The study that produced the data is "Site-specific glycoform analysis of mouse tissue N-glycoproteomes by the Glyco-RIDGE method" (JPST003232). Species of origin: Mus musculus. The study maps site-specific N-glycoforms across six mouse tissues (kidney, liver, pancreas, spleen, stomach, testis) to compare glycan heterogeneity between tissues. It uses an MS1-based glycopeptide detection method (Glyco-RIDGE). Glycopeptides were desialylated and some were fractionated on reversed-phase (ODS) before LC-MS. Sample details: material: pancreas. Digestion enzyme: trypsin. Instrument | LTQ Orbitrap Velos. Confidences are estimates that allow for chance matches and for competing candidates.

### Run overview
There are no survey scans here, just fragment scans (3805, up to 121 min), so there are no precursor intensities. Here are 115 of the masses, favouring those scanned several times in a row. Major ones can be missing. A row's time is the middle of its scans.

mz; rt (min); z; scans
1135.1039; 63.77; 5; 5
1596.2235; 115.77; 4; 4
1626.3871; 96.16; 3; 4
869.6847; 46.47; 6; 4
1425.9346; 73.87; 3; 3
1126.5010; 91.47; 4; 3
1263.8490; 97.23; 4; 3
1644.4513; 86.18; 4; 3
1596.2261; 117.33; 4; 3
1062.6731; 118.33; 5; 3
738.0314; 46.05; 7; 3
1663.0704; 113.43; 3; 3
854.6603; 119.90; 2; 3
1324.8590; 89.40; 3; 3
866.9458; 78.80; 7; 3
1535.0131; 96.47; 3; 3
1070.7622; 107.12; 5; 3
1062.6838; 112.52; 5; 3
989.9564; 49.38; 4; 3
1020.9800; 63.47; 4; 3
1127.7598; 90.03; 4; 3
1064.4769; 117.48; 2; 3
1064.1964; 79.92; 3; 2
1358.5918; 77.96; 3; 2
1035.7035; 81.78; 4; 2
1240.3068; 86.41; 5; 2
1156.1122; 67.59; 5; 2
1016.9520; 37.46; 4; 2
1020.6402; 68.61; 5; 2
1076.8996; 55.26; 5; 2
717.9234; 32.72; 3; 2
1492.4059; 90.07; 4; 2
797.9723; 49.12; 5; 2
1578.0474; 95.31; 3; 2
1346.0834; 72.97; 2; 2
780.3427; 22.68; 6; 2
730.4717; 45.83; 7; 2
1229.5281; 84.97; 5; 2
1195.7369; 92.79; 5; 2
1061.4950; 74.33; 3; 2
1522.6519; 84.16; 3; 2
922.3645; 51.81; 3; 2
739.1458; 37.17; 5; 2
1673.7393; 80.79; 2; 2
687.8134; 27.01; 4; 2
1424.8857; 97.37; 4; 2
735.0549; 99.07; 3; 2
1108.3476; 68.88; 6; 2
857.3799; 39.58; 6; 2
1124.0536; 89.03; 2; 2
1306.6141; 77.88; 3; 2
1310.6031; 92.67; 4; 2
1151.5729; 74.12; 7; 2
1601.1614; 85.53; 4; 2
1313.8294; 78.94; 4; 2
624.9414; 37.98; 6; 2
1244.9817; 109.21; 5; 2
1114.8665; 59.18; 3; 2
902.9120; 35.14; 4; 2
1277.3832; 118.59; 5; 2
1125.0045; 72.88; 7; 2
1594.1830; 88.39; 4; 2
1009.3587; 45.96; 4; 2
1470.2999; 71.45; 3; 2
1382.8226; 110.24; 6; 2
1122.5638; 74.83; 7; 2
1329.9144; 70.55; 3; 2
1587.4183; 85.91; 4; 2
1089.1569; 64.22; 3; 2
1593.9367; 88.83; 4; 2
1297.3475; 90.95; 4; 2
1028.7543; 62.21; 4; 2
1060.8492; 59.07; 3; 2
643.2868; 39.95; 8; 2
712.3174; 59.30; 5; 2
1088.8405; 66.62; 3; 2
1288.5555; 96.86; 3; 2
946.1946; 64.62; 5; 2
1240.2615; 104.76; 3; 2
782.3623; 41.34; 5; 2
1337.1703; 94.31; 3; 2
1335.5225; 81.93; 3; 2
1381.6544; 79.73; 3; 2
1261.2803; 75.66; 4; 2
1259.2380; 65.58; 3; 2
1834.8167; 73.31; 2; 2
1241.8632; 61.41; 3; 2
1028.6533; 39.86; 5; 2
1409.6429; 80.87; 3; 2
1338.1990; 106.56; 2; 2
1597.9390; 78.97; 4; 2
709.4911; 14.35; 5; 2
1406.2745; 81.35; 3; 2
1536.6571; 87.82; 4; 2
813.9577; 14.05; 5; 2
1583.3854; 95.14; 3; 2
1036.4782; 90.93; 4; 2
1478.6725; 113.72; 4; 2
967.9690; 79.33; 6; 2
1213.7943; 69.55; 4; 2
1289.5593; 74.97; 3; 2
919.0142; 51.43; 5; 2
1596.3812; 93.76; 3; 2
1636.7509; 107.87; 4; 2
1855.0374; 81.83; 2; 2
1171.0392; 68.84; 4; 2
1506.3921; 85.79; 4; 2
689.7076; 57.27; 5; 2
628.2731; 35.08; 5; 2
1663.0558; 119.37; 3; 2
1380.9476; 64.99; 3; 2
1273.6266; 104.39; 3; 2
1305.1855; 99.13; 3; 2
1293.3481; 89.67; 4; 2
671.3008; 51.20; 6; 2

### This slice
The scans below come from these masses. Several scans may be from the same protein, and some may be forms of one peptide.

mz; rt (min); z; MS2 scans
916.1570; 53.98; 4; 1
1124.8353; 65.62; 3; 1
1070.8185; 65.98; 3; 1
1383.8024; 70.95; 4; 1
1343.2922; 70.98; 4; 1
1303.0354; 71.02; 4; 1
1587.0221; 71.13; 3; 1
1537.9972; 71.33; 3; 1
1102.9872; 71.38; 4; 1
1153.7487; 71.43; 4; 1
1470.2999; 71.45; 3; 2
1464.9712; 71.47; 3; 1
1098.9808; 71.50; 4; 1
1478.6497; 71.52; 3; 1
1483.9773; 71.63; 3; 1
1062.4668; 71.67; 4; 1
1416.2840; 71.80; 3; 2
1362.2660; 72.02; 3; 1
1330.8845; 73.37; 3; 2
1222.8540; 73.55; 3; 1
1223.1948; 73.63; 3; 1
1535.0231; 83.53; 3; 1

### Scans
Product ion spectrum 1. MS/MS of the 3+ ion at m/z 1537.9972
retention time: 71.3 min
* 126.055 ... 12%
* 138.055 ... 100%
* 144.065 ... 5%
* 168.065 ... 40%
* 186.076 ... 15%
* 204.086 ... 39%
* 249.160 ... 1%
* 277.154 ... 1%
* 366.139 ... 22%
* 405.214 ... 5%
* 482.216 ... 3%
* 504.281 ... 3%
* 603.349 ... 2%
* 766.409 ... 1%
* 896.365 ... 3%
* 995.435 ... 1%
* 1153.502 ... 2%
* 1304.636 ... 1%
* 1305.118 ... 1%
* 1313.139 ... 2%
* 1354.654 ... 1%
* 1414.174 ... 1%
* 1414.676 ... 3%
Identified fragments: none
Top hit: unknown

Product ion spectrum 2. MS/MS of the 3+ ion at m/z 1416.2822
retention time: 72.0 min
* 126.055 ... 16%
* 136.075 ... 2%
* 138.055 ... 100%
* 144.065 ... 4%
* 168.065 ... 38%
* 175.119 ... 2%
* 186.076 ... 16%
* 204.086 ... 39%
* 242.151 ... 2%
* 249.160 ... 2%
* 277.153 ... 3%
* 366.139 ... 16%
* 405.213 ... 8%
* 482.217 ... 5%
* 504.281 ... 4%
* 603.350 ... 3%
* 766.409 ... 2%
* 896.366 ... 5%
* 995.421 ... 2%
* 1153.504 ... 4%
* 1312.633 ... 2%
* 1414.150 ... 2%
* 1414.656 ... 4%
Identified fragments: none
Top hit: none found

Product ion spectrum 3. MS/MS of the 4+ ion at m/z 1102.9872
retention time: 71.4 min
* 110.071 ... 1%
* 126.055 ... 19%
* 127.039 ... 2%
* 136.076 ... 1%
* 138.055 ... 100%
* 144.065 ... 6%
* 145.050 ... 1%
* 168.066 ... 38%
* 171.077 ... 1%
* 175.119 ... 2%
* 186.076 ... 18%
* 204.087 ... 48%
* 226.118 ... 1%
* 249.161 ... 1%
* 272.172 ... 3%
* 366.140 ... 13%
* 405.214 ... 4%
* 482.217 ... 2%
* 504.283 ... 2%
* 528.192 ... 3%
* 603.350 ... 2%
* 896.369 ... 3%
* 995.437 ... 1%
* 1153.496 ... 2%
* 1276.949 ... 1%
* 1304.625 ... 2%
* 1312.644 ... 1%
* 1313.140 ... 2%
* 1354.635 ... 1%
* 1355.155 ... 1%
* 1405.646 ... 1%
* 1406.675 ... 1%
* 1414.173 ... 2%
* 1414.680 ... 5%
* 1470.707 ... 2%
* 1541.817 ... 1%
Identified fragments: 175.119 [y_1], 482.217 [y_3], 896.369 [y_7], 995.437 [y_8], 1153.496 [y_10], 405.214 [b_3], 504.283 [b_4], 603.350 [b_5], 249.161 [a_2], 138.055 [HexNAc fragment], 144.065 [HexNAc fragment], 168.066 [HexNAc-2H2O], 186.076 [HexNAc-H2O], 204.087 [HexNAc], 366.140 [HexHexNAc], 528.192 [Hex2HexNAc], 1312.644 [Y0++], 1414.173 [Y1++], 110.071 [immonium H], 136.076 [immonium Y], 1313.140 [Y0++ iso1], 1414.680 [Y1++ iso1]
Top hit: YIQVVYLHNNN[+1784.6344]ISAVGQNDFC[+57.0215]R
ID confidence: probable
Alternative assignments: n/a

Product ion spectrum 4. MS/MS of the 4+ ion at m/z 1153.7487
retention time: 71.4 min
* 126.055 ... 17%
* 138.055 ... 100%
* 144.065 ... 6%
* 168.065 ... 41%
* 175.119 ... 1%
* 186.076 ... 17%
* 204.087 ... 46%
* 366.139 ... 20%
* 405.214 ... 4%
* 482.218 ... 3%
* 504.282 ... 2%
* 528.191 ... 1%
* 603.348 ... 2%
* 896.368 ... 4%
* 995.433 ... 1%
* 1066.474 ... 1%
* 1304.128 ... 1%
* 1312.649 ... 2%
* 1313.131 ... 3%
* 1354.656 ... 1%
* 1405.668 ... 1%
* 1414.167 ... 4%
Identified fragments: 175.119 [y_1], 482.218 [y_3], 896.368 [y_7], 995.433 [y_8], 1066.474 [y_9], 405.214 [b_3], 504.282 [b_4], 603.348 [b_5], 138.055 [HexNAc fragment], 144.065 [HexNAc fragment], 168.065 [HexNAc-2H2O], 186.076 [HexNAc-H2O], 204.087 [HexNAc], 366.139 [HexHexNAc], 528.191 [Hex2HexNAc], 1312.649 [Y0++], 1414.167 [Y1++]
Top hit: YIQVVYLHNNN[+1987.7138]ISAVGQNDFC[+57.0215]R
ID confidence: probable
Alternative assignments: n/a

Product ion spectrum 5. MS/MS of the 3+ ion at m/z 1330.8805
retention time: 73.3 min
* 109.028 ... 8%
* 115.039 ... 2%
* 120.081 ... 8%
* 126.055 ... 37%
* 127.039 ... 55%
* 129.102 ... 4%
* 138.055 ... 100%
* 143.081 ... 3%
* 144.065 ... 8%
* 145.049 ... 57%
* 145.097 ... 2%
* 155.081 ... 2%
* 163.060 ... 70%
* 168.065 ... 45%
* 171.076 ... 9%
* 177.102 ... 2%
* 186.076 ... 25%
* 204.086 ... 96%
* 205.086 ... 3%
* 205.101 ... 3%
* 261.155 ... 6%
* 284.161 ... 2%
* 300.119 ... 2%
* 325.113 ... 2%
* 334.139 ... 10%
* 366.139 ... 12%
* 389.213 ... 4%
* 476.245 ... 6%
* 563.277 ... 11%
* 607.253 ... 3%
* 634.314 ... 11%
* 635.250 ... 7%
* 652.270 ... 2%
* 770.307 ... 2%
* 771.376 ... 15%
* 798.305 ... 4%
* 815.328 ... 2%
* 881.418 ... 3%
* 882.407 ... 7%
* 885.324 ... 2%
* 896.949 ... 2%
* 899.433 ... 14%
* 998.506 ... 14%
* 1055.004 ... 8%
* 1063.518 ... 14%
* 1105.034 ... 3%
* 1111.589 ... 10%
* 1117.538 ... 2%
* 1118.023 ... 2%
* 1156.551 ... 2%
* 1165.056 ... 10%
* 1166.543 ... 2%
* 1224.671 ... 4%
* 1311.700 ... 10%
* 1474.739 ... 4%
Identified fragments: 261.155 [y_2], 389.213 [y_4], 476.245 [y_5], 563.277 [y_6], 634.314 [y_7], 771.376 [y_8], 899.433 [y_9], 998.506 [y_10], 1111.589 [y_11], 1224.671 [y_12], 1311.700 [y_13], 896.949 [y_17++], 334.139 [b_3], 652.270 [b_6], 815.328 [b_7], 129.102 [y_1-H2O], 881.418 [y_9-H2O], 882.407 [y_9-NH3], 635.250 [b_6-NH3], 798.305 [b_7-NH3], 177.102 [a_2], 138.055 [HexNAc fragment], 144.065 [HexNAc fragment], 168.065 [HexNAc-2H2O], 186.076 [HexNAc-H2O], 204.086 [HexNAc], 366.139 [HexHexNAc], 1063.518 [Y0++], 1165.056 [Y1++], 120.081 [immonium F]
Top hit: FGEFGNYSLLVQHASSGANK carrying about 1865 Da of N-glycan of unsettled composition
ID confidence: probable
Alternative assignments: n/a

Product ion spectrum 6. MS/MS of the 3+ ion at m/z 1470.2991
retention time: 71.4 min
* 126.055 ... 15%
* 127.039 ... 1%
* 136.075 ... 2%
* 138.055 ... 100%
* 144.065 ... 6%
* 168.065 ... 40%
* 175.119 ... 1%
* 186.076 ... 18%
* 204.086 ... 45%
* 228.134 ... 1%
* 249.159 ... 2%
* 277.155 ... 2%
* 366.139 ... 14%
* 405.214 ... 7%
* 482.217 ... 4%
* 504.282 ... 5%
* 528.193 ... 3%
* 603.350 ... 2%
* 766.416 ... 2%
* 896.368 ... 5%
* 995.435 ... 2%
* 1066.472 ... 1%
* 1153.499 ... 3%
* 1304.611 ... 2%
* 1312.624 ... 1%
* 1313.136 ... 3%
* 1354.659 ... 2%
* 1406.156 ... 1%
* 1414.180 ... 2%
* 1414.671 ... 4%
Identified fragments: none
Top hit: no confident match

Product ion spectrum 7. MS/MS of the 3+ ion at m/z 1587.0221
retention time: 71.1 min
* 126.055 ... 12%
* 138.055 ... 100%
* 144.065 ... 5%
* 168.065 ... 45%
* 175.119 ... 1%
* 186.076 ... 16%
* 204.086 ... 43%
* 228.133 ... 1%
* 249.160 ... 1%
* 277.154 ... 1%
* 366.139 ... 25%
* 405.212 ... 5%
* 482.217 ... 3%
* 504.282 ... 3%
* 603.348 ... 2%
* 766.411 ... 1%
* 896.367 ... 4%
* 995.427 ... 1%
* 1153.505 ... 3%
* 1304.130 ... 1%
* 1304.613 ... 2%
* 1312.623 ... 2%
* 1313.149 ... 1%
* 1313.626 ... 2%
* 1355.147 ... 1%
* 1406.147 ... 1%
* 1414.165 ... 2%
Identified fragments: 175.119 [y_1], 482.217 [y_3], 896.367 [y_7], 995.427 [y_8], 1153.505 [y_10], 277.154 [b_2], 405.212 [b_3], 504.282 [b_4], 603.348 [b_5], 766.411 [b_6], 249.160 [a_2], 138.055 [HexNAc fragment], 144.065 [HexNAc fragment], 168.065 [HexNAc-2H2O], 186.076 [HexNAc-H2O], 204.086 [HexNAc], 366.139 [HexHexNAc], 1312.623 [Y0++], 1414.165 [Y1++], 228.133 [int(QV)]
Top hit: YIQVVYLHNNNISAVGQNDFC[+57.0215]R carrying about 2134 Da of N-glycan of unsettled composition, taking the precursor as the M+1 isotope peak
ID confidence: probable
Alternative assignments: n/a

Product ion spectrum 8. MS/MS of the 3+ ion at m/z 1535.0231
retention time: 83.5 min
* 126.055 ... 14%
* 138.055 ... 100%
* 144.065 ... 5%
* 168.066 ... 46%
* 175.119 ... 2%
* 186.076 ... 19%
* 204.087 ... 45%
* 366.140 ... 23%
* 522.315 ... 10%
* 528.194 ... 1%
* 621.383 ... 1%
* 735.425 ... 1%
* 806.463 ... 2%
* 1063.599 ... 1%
Identified fragments: none
Top hit: no peptide assigned

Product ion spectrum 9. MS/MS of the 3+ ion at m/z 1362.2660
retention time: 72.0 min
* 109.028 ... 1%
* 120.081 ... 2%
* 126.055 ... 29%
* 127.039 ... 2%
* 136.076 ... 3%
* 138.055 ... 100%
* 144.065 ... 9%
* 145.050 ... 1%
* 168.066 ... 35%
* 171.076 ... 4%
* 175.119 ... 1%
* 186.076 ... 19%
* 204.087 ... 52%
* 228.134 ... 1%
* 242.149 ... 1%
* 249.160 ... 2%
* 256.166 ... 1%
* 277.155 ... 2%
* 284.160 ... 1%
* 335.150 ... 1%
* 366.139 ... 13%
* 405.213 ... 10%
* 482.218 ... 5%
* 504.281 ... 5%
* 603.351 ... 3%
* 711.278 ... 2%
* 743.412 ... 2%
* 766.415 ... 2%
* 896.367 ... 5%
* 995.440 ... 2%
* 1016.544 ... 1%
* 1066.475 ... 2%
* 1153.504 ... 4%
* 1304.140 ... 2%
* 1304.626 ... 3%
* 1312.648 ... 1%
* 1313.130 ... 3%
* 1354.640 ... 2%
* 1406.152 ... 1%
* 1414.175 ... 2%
Identified fragments: 175.119 [y_1], 335.150 [y_2], 482.218 [y_3], 896.367 [y_7], 995.440 [y_8], 1066.475 [y_9], 1153.504 [y_10], 277.155 [b_2], 405.213 [b_3], 504.281 [b_4], 603.351 [b_5], 766.415 [b_6], 249.160 [a_2], 138.055 [HexNAc fragment], 144.065 [HexNAc fragment], 168.066 [HexNAc-2H2O], 186.076 [HexNAc-H2O], 204.087 [HexNAc], 366.139 [HexHexNAc], 1312.648 [Y0++], 1414.175 [Y1++], 228.134 [int(QV)], 242.149 [int(IQ)], 120.081 [immonium F], 136.076 [immonium Y]
Top hit: YIQVVYLHNNN[+1460.5288]ISAVGQNDFC[+57.0215]R
ID confidence: probable
Alternative assignments: n/a

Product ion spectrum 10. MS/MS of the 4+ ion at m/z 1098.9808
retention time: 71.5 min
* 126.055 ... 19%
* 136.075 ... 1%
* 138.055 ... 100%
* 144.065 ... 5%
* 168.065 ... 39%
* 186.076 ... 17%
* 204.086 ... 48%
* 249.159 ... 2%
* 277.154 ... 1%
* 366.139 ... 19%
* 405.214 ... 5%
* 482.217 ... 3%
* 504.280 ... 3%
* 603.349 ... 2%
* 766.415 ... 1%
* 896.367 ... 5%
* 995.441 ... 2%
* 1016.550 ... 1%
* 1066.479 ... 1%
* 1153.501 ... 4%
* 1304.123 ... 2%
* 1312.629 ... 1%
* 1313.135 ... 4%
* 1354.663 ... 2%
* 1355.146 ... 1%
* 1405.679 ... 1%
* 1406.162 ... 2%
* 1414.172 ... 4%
Identified fragments: 482.217 [y_3], 896.367 [y_7], 995.441 [y_8], 1066.479 [y_9], 1153.501 [y_10], 277.154 [b_2], 405.214 [b_3], 504.280 [b_4], 603.349 [b_5], 766.415 [b_6], 1016.550 [b_8], 249.159 [a_2], 138.055 [HexNAc fragment], 144.065 [HexNAc fragment], 168.065 [HexNAc-2H2O], 186.076 [HexNAc-H2O], 204.086 [HexNAc], 366.139 [HexHexNAc], 1312.629 [Y0++], 1414.172 [Y1++], 136.075 [immonium Y], 1313.135 [Y0++ iso1]
Top hit: YIQVVYLHNNNISAVGQNDFC[+57.0215]R plus an N-glycan near 1769 Da; its composition is open
ID confidence: probable
Alternative assignments: n/a

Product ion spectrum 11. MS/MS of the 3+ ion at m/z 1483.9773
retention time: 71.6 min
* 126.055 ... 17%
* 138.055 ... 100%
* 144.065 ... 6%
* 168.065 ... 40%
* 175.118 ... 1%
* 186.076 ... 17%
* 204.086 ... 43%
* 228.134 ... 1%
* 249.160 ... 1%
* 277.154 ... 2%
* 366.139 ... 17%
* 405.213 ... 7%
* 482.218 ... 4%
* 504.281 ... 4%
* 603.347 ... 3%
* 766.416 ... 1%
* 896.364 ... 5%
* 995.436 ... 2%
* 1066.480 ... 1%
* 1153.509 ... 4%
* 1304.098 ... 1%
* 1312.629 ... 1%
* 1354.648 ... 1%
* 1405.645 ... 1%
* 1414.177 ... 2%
Identified fragments: 175.118 [y_1], 482.218 [y_3], 896.364 [y_7], 995.436 [y_8], 1066.480 [y_9], 1153.509 [y_10], 277.154 [b_2], 405.213 [b_3], 504.281 [b_4], 603.347 [b_5], 766.416 [b_6], 249.160 [a_2], 138.055 [HexNAc fragment], 144.065 [HexNAc fragment], 168.065 [HexNAc-2H2O], 186.076 [HexNAc-H2O], 204.086 [HexNAc], 366.139 [HexHexNAc], 1312.629 [Y0++], 1414.177 [Y1++], 228.134 [int(QV)]
Top hit: YIQVVYLHNNN[+1825.6610]ISAVGQNDFC[+57.0215]R
ID confidence: probable
Alternative assignments: n/a

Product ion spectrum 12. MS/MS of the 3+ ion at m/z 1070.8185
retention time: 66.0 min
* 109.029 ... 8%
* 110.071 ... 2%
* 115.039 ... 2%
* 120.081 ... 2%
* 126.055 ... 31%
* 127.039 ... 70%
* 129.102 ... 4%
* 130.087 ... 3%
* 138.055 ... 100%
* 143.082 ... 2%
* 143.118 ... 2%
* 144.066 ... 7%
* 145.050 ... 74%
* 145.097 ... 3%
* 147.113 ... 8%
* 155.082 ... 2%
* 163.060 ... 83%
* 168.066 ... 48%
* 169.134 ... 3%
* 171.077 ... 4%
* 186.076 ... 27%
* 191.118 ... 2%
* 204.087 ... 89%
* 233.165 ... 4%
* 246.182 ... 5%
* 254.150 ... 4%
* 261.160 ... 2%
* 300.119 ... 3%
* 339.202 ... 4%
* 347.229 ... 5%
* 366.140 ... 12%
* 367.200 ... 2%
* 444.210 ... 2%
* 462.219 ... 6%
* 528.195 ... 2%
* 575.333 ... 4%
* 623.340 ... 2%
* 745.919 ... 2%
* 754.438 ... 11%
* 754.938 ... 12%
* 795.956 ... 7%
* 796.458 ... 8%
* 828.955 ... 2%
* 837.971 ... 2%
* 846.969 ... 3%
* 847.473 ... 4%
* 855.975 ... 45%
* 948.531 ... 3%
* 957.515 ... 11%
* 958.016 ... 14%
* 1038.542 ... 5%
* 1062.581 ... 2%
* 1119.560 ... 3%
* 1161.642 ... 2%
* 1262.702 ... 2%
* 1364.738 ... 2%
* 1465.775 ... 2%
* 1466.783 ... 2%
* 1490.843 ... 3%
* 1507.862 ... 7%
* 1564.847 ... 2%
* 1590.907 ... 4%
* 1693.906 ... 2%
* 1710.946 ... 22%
Identified fragments: 147.113 [y_1], 246.182 [y_2], 347.229 [y_3], 261.160 [b_2], 575.333 [b_5], 948.531 [b_8], 1062.581 [b_9], 1161.642 [b_10], 1262.702 [b_11], 129.102 [y_1-H2O], 130.087 [y_1-NH3], 623.340 [b_11-NH3++], 233.165 [a_2], 138.055 [HexNAc fragment], 144.066 [HexNAc fragment], 168.066 [HexNAc-2H2O], 186.076 [HexNAc-H2O], 204.087 [HexNAc], 366.140 [HexHexNAc], 528.195 [Hex2HexNAc], 754.438 [Y0++], 855.975 [Y1++], 957.515 [Y2++], 1038.542 [Y3++], 1119.560 [Y4++], 1507.862 [Y0], 1710.946 [Y1], 120.081 [immonium F], 754.938 [Y0++ iso1], 958.016 [Y2++ iso1]
Top hit: IFGTRPLYN[+1702.5813]VTVK
ID confidence: probable
Alternative assignments: n/a

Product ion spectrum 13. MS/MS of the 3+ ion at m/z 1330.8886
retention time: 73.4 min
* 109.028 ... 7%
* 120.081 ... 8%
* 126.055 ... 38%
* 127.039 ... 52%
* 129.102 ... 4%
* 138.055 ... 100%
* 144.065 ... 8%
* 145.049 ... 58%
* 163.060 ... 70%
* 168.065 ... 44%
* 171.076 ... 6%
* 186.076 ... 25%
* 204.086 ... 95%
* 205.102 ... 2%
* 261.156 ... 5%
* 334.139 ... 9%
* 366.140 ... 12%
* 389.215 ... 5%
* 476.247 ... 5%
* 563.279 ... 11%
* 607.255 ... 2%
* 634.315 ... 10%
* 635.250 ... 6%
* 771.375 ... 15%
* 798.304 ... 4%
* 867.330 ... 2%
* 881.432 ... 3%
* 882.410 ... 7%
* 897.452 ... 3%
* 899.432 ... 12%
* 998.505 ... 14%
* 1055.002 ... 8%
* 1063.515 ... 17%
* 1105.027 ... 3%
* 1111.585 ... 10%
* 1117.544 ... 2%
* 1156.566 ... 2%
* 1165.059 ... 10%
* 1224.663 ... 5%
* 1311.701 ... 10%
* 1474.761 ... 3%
Identified fragments: 261.156 [y_2], 389.215 [y_4], 476.247 [y_5], 563.279 [y_6], 634.315 [y_7], 771.375 [y_8], 899.432 [y_9], 998.505 [y_10], 1111.585 [y_11], 1224.663 [y_12], 1311.701 [y_13], 1474.761 [y_14], 334.139 [b_3], 129.102 [y_1-H2O], 882.410 [y_9-NH3], 635.250 [b_6-NH3], 798.304 [b_7-NH3], 138.055 [HexNAc fragment], 144.065 [HexNAc fragment], 168.065 [HexNAc-2H2O], 186.076 [HexNAc-H2O], 204.086 [HexNAc], 366.140 [HexHexNAc], 1063.515 [Y0++], 1165.059 [Y1++], 120.081 [immonium F]
Top hit: FGEFGN[+1864.6342]YSLLVQHASSGANK
ID confidence: probable
Alternative assignments: n/a

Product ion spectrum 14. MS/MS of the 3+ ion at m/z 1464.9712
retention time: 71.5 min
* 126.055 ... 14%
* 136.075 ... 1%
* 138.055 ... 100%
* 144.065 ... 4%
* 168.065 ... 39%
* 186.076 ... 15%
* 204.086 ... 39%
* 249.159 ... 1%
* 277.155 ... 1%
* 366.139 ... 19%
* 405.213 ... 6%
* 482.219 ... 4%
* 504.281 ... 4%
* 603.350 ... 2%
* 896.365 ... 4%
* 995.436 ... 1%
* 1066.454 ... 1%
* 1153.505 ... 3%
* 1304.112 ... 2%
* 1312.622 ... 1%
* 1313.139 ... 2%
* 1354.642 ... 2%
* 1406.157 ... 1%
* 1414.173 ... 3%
Identified fragments: none
Top hit: unidentified

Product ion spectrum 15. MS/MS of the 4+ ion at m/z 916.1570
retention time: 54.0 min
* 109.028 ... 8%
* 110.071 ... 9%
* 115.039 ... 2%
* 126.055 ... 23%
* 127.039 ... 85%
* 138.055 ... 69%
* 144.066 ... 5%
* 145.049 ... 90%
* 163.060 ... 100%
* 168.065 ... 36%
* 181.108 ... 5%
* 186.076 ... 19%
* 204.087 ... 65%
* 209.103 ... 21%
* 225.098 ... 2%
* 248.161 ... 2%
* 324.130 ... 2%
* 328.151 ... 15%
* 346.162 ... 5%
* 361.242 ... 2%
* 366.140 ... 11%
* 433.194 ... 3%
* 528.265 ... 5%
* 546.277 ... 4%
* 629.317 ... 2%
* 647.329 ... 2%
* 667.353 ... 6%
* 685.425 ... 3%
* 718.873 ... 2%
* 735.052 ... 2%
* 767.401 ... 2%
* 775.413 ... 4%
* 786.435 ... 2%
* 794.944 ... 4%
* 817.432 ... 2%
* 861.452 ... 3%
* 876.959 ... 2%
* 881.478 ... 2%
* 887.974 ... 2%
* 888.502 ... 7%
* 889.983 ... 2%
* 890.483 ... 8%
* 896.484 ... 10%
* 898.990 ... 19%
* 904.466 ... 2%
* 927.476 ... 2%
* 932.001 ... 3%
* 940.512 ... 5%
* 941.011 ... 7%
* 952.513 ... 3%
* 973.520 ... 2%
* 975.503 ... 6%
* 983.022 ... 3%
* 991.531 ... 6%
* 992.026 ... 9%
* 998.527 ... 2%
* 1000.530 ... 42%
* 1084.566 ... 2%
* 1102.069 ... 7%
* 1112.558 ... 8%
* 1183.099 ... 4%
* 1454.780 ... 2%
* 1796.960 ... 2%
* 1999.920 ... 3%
Identified fragments: 248.161 [y_2], 361.242 [y_3], 685.425 [y_6], 794.944 [y_14++], 209.103 [b_2], 346.162 [b_3], 433.194 [b_4], 546.277 [b_5], 647.329 [b_6], 861.452 [b_8], 975.503 [b_9], 1112.558 [b_10], 718.873 [b_13++], 775.413 [b_14++], 786.435 [y_14-NH3++], 328.151 [b_3-H2O], 528.265 [b_5-H2O], 629.317 [b_6-H2O], 817.432 [b_15-NH3++], 181.108 [a_2], 1084.566 [a_10], 138.055 [HexNAc fragment], 144.066 [HexNAc fragment], 168.065 [HexNAc-2H2O], 186.076 [HexNAc-H2O], 204.087 [HexNAc], 366.140 [HexHexNAc], 667.353 [Y1+++], 735.052 [Y2+++], 898.990 [Y0++], 1000.530 [Y1++], 1102.069 [Y2++], 1183.099 [Y3++], 1796.960 [Y0], 225.098 [int(HS)], 110.071 [immonium H]
Top hit: HAHSITTLNHPLN[+1864.6342]LTK
ID confidence: probable
Alternative assignments: n/a

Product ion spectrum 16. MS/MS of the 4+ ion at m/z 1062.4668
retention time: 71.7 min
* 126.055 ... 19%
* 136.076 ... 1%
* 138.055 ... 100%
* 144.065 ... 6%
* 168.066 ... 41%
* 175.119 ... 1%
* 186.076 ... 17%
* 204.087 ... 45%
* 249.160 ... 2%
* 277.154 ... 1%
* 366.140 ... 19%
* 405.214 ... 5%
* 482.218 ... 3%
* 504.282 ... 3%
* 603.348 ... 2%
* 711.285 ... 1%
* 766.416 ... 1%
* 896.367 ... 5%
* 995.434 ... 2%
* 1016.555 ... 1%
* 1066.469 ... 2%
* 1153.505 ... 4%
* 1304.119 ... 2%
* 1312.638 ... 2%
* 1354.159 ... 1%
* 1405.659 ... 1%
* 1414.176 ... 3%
Identified fragments: 175.119 [y_1], 482.218 [y_3], 711.285 [y_5], 896.367 [y_7], 995.434 [y_8], 1066.469 [y_9], 1153.505 [y_10], 277.154 [b_2], 405.214 [b_3], 504.282 [b_4], 603.348 [b_5], 766.416 [b_6], 1016.555 [b_8], 249.160 [a_2], 138.055 [HexNAc fragment], 144.065 [HexNAc fragment], 168.066 [HexNAc-2H2O], 186.076 [HexNAc-H2O], 204.087 [HexNAc], 366.140 [HexHexNAc], 1312.638 [Y0++], 1414.176 [Y1++], 136.076 [immonium Y]
Top hit: YIQVVYLHNNN[+1622.5816]ISAVGQNDFC[+57.0215]R
ID confidence: probable
Alternative assignments: n/a

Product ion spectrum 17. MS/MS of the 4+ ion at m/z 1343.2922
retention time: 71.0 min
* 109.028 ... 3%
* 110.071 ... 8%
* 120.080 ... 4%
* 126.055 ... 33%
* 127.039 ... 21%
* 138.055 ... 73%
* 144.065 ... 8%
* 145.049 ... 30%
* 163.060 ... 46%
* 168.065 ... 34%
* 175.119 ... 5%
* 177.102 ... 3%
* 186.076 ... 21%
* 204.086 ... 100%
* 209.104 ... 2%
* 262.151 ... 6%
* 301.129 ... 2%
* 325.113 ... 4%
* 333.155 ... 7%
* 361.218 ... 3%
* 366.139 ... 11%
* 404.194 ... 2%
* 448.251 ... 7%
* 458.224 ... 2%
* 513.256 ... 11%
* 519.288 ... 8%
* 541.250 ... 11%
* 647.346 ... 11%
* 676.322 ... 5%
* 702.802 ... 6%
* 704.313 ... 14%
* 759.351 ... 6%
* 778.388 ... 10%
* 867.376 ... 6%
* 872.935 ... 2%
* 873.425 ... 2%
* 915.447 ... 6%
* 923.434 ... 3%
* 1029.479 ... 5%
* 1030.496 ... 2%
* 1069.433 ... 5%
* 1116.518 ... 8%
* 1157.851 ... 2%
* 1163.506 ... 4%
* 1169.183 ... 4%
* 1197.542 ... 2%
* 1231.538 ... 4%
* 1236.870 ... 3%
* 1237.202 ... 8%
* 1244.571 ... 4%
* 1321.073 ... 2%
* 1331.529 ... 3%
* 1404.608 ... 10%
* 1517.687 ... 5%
Identified fragments: 175.119 [y_1], 262.151 [y_2], 361.218 [y_3], 448.251 [y_4], 519.288 [y_5], 647.346 [y_6], 778.388 [y_7], 915.447 [y_8], 458.224 [y_8++], 1029.479 [y_9], 1116.518 [y_10], 1244.571 [y_11], 1404.608 [y_12], 702.802 [y_12++], 1517.687 [y_13], 759.351 [y_13++], 923.434 [y_16++], 333.155 [b_3], 404.194 [b_4], 541.250 [b_5], 704.313 [b_6], 867.376 [b_7], 1069.433 [b_9], 1331.529 [b_11], 177.102 [a_2], 513.256 [a_5], 676.322 [a_6], 138.055 [HexNAc fragment], 144.065 [HexNAc fragment], 168.065 [HexNAc-2H2O], 186.076 [HexNAc-H2O], 204.086 [HexNAc], 366.139 [HexHexNAc], 1169.183 [Y0+++], 1236.870 [Y1+++], 209.104 [int(AH)], 301.129 [int(HY)], 110.071 [immonium H], 120.080 [immonium F], 1237.202 [Y1+++ iso1]
Top hit: GFQAHYYSDFDNNTTNLLC[+57.0215]QSNHMQASVSR + an N-glycan of composition HexNAc2Hex9 (+1864.634 Da) (site open)
ID confidence: probable
Alternative assignments: n/a

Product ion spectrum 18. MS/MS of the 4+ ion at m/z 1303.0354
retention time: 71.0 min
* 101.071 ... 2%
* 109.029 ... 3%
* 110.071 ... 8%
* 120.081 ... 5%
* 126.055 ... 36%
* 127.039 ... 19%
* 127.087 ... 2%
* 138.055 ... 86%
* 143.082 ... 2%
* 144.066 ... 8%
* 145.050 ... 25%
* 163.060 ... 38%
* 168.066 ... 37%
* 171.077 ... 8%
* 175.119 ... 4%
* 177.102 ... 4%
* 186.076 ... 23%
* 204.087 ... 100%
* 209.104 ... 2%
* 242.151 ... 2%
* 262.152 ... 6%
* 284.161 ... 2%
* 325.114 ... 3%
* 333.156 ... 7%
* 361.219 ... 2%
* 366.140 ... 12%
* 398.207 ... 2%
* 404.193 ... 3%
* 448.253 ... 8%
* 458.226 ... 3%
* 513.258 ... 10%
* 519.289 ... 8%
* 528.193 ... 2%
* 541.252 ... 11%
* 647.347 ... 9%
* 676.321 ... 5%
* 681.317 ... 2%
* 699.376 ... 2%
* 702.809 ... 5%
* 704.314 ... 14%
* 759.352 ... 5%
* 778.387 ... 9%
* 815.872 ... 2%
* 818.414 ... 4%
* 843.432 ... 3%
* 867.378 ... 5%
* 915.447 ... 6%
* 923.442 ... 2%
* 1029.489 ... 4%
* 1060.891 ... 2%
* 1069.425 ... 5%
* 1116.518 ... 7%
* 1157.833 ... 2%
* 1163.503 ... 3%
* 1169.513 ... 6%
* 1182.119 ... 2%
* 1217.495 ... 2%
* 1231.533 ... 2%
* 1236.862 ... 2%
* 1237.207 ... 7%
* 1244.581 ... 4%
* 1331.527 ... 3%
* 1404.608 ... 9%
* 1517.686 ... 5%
Identified fragments: none
Top hit: none found

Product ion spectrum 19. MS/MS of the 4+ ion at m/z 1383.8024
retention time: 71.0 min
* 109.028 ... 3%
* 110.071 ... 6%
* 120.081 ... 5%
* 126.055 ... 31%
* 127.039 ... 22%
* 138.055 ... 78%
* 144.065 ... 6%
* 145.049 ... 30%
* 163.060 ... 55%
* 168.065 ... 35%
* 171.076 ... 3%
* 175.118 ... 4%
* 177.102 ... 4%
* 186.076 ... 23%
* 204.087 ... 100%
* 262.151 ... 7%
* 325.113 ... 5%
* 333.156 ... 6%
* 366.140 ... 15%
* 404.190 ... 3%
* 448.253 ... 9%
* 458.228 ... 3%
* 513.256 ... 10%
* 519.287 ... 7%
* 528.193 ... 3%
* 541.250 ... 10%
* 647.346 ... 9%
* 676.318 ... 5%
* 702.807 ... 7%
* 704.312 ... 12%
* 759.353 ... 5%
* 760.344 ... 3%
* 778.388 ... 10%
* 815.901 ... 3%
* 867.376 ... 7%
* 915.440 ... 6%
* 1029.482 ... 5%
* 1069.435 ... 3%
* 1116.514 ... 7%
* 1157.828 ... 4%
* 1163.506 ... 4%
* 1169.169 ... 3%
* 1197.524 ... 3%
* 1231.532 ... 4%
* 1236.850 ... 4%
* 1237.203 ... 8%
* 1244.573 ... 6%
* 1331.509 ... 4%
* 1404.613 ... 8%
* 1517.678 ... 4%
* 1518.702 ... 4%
Identified fragments: 175.118 [y_1], 262.151 [y_2], 448.253 [y_4], 519.287 [y_5], 647.346 [y_6], 778.388 [y_7], 915.440 [y_8], 458.228 [y_8++], 1029.482 [y_9], 1116.514 [y_10], 1244.573 [y_11], 1404.613 [y_12], 702.807 [y_12++], 1517.678 [y_13], 759.353 [y_13++], 815.901 [y_14++], 333.156 [b_3], 404.190 [b_4], 541.250 [b_5], 704.312 [b_6], 867.376 [b_7], 1069.435 [b_9], 1331.509 [b_11], 177.102 [a_2], 513.256 [a_5], 676.318 [a_6], 138.055 [HexNAc fragment], 144.065 [HexNAc fragment], 168.065 [HexNAc-2H2O], 186.076 [HexNAc-H2O], 204.087 [HexNAc], 366.140 [HexHexNAc], 528.193 [Hex2HexNAc], 1169.169 [Y0+++], 1236.850 [Y1+++], 110.071 [immonium H], 120.081 [immonium F]
Top hit: GFQAHYYSDFDNNTTNLLC[+57.0215]QSNHMQASVSR plus an N-glycan of composition HexNAc2Hex10 (+2026.687 Da), site not determined
ID confidence: probable
Alternative assignments: n/a

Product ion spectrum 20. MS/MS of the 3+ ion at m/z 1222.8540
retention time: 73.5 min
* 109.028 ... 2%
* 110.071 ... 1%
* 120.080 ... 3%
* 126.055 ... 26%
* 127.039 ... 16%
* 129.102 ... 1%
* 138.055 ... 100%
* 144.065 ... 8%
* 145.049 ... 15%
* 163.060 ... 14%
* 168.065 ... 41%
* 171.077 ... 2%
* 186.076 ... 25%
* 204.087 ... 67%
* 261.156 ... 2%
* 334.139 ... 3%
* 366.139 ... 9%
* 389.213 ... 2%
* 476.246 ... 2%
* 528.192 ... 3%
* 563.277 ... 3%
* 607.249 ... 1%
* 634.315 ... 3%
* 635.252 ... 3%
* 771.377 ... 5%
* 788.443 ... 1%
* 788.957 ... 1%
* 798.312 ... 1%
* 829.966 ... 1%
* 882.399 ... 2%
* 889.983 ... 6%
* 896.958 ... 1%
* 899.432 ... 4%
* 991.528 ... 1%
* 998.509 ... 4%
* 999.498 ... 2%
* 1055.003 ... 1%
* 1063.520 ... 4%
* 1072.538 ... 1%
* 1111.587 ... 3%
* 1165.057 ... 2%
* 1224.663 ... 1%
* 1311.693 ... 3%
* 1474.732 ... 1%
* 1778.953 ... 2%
Identified fragments: 261.156 [y_2], 389.213 [y_4], 476.246 [y_5], 563.277 [y_6], 634.315 [y_7], 771.377 [y_8], 899.432 [y_9], 998.509 [y_10], 1111.587 [y_11], 1224.663 [y_12], 1311.693 [y_13], 896.958 [y_17++], 334.139 [b_3], 129.102 [y_1-H2O], 882.399 [y_9-NH3], 635.252 [b_6-NH3], 798.312 [b_7-NH3], 138.055 [HexNAc fragment], 144.065 [HexNAc fragment], 168.065 [HexNAc-2H2O], 186.076 [HexNAc-H2O], 204.087 [HexNAc], 366.139 [HexHexNAc], 528.192 [Hex2HexNAc], 1063.520 [Y0++], 1165.057 [Y1++], 110.071 [immonium H], 120.080 [immonium F]
Top hit: FGEFGN[+1540.5285]YSLLVQHASSGANK
ID confidence: probable
Alternative assignments: n/a

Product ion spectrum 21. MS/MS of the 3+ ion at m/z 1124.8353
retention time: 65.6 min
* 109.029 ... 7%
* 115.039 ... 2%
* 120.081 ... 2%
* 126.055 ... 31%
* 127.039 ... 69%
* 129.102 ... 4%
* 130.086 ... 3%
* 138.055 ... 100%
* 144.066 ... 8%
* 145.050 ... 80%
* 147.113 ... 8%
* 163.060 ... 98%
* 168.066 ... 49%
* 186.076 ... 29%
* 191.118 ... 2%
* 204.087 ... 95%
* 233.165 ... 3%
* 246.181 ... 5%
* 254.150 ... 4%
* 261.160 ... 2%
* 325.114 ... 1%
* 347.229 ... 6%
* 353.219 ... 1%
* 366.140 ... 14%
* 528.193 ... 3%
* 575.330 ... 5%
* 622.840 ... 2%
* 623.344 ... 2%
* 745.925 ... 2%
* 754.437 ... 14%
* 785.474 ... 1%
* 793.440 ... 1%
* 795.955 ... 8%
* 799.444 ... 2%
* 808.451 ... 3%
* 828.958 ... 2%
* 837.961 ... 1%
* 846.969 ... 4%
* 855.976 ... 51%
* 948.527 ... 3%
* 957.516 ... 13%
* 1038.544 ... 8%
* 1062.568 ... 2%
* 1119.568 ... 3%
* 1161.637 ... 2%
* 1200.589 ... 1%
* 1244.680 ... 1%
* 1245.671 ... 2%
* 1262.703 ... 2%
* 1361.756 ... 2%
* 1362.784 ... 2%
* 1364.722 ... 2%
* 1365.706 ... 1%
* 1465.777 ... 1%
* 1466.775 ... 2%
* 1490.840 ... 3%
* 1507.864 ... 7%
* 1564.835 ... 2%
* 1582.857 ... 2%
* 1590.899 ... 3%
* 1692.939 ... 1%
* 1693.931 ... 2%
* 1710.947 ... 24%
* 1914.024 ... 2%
Identified fragments: 147.113 [y_1], 246.181 [y_2], 347.229 [y_3], 261.160 [b_2], 575.330 [b_5], 785.474 [b_7], 948.527 [b_8], 1062.568 [b_9], 1161.637 [b_10], 1262.703 [b_11], 1361.756 [b_12], 129.102 [y_1-H2O], 130.086 [y_1-NH3], 1244.680 [b_11-H2O], 1245.671 [b_11-NH3], 622.840 [b_11-H2O++], 233.165 [a_2], 138.055 [HexNAc fragment], 144.066 [HexNAc fragment], 168.066 [HexNAc-2H2O], 186.076 [HexNAc-H2O], 204.087 [HexNAc], 366.140 [HexHexNAc], 528.193 [Hex2HexNAc], 754.437 [Y0++], 855.976 [Y1++], 957.516 [Y2++], 1038.544 [Y3++], 1119.568 [Y4++], 1200.589 [Y5++], 1507.864 [Y0], 1710.947 [Y1], 1914.024 [Y2], 120.081 [immonium F], 623.344 [b_11-H2O++ iso1]
Top hit: IFGTRPLYN[+1864.6342]VTVK
ID confidence: probable
Alternative assignments: n/a

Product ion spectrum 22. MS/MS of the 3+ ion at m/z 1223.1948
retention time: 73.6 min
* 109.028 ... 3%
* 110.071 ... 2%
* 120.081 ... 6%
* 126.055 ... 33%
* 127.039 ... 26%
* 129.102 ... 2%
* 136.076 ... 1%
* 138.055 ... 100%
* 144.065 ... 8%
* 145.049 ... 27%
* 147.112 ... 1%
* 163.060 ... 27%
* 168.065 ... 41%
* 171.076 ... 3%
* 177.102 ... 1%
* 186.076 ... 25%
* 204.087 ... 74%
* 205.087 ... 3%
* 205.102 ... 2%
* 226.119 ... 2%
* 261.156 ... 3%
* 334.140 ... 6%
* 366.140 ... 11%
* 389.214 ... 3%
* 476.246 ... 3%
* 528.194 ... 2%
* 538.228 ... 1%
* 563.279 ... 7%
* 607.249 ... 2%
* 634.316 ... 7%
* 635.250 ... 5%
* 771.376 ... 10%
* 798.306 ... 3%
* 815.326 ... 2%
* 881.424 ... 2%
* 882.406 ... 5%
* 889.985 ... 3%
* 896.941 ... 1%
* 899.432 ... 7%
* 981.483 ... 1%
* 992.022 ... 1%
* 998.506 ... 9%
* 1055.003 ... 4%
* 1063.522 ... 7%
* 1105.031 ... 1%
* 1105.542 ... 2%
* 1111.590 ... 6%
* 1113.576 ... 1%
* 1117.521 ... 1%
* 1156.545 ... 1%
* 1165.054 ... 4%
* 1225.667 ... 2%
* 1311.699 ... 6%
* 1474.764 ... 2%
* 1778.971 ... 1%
Identified fragments: 147.112 [y_1], 261.156 [y_2], 389.214 [y_4], 476.246 [y_5], 563.279 [y_6], 634.316 [y_7], 771.376 [y_8], 899.432 [y_9], 998.506 [y_10], 1111.590 [y_11], 1311.699 [y_13], 1474.764 [y_14], 334.140 [b_3], 538.228 [b_5], 129.102 [y_1-H2O], 881.424 [y_9-H2O], 882.406 [y_9-NH3], 981.483 [y_10-NH3], 635.250 [b_6-NH3], 798.306 [b_7-NH3], 177.102 [a_2], 138.055 [HexNAc fragment], 144.065 [HexNAc fragment], 168.065 [HexNAc-2H2O], 186.076 [HexNAc-H2O], 204.087 [HexNAc], 366.140 [HexHexNAc], 528.194 [Hex2HexNAc], 1063.522 [Y0++], 1165.054 [Y1++], 110.071 [immonium H], 120.081 [immonium F], 136.076 [immonium Y], 205.087 [HexNAc iso1]
Top hit: FGEFGN[+1540.5285]YSLLVQHASSGANK picked at isotope +1
ID confidence: probable
Alternative assignments: n/a

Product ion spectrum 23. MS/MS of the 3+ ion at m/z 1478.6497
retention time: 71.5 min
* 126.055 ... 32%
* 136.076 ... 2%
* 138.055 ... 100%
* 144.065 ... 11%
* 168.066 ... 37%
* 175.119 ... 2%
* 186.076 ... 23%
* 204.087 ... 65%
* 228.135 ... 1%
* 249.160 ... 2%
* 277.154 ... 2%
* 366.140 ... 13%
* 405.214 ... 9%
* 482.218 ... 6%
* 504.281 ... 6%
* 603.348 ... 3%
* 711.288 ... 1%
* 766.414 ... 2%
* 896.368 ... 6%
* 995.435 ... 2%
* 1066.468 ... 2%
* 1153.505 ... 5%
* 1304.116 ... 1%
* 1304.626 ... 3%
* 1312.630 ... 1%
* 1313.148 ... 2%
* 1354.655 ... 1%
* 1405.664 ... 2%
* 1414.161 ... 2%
Identified fragments: none
Top hit: no reliable match

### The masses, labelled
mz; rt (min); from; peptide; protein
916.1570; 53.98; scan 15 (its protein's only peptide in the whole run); HAHSITTLNHPLN[+1864.6342]LTK; Abca7 (rests on one peptide)
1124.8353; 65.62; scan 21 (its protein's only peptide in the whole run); IFGTRPLYN[+1864.6342]VTVK; Mgam (rests on one peptide)
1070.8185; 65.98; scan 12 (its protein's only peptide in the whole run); IFGTRPLYN[+1702.5813]VTVK; Mgam (rests on one peptide)
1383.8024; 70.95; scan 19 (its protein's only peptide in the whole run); GFQAHYYSDFDNNTTNLLC[+57.0215]QSNHMQASVSR plus an N-glycan of composition HexNAc2Hex10 (+2026.687 Da), site not determined; Dmbt1 (rests on one peptide)
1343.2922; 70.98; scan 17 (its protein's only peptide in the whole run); GFQAHYYSDFDNNTTNLLC[+57.0215]QSNHMQASVSR and an N-glycan of composition HexNAc2Hex9 (+1864.634 Da), position not fixed by the fragments; Dmbt1 (rests on one peptide)
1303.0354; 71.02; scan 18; unknown; -
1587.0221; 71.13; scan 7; YIQVVYLHNNNISAVGQNDFC[+57.0215]R plus an N-glycan near 2134 Da; its composition is open, taking the precursor as the M+1 isotope peak; Dcn
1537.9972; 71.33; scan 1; unknown; -
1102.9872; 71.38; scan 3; YIQVVYLHNNN[+1784.6344]ISAVGQNDFC[+57.0215]R; Dcn
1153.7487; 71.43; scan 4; YIQVVYLHNNN[+1987.7138]ISAVGQNDFC[+57.0215]R; Dcn
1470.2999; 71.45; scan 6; unknown; -
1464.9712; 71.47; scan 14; unknown; -
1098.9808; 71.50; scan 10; YIQVVYLHNNNISAVGQNDFC[+57.0215]R with an N-glycan of about 1769 Da, composition not settled; Dcn
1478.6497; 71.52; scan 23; unknown; -
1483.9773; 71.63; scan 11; YIQVVYLHNNN[+1825.6610]ISAVGQNDFC[+57.0215]R; Dcn
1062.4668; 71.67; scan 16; YIQVVYLHNNN[+1622.5816]ISAVGQNDFC[+57.0215]R; Dcn
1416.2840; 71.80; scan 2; unknown; -
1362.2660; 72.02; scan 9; YIQVVYLHNNN[+1460.5288]ISAVGQNDFC[+57.0215]R; Dcn
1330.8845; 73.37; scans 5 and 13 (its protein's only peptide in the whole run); FGEFGNYSLLVQHASSGANK, glycosylated (about 1865 Da of glycan, composition uncertain); Hgsnat (rests on one peptide)
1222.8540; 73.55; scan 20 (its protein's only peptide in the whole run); FGEFGN[+1540.5285]YSLLVQHASSGANK; Hgsnat (rests on one peptide)
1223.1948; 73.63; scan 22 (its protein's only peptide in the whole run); FGEFGN[+1540.5285]YSLLVQHASSGANK picked at isotope +1; Hgsnat (rests on one peptide)
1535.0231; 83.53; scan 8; unknown; -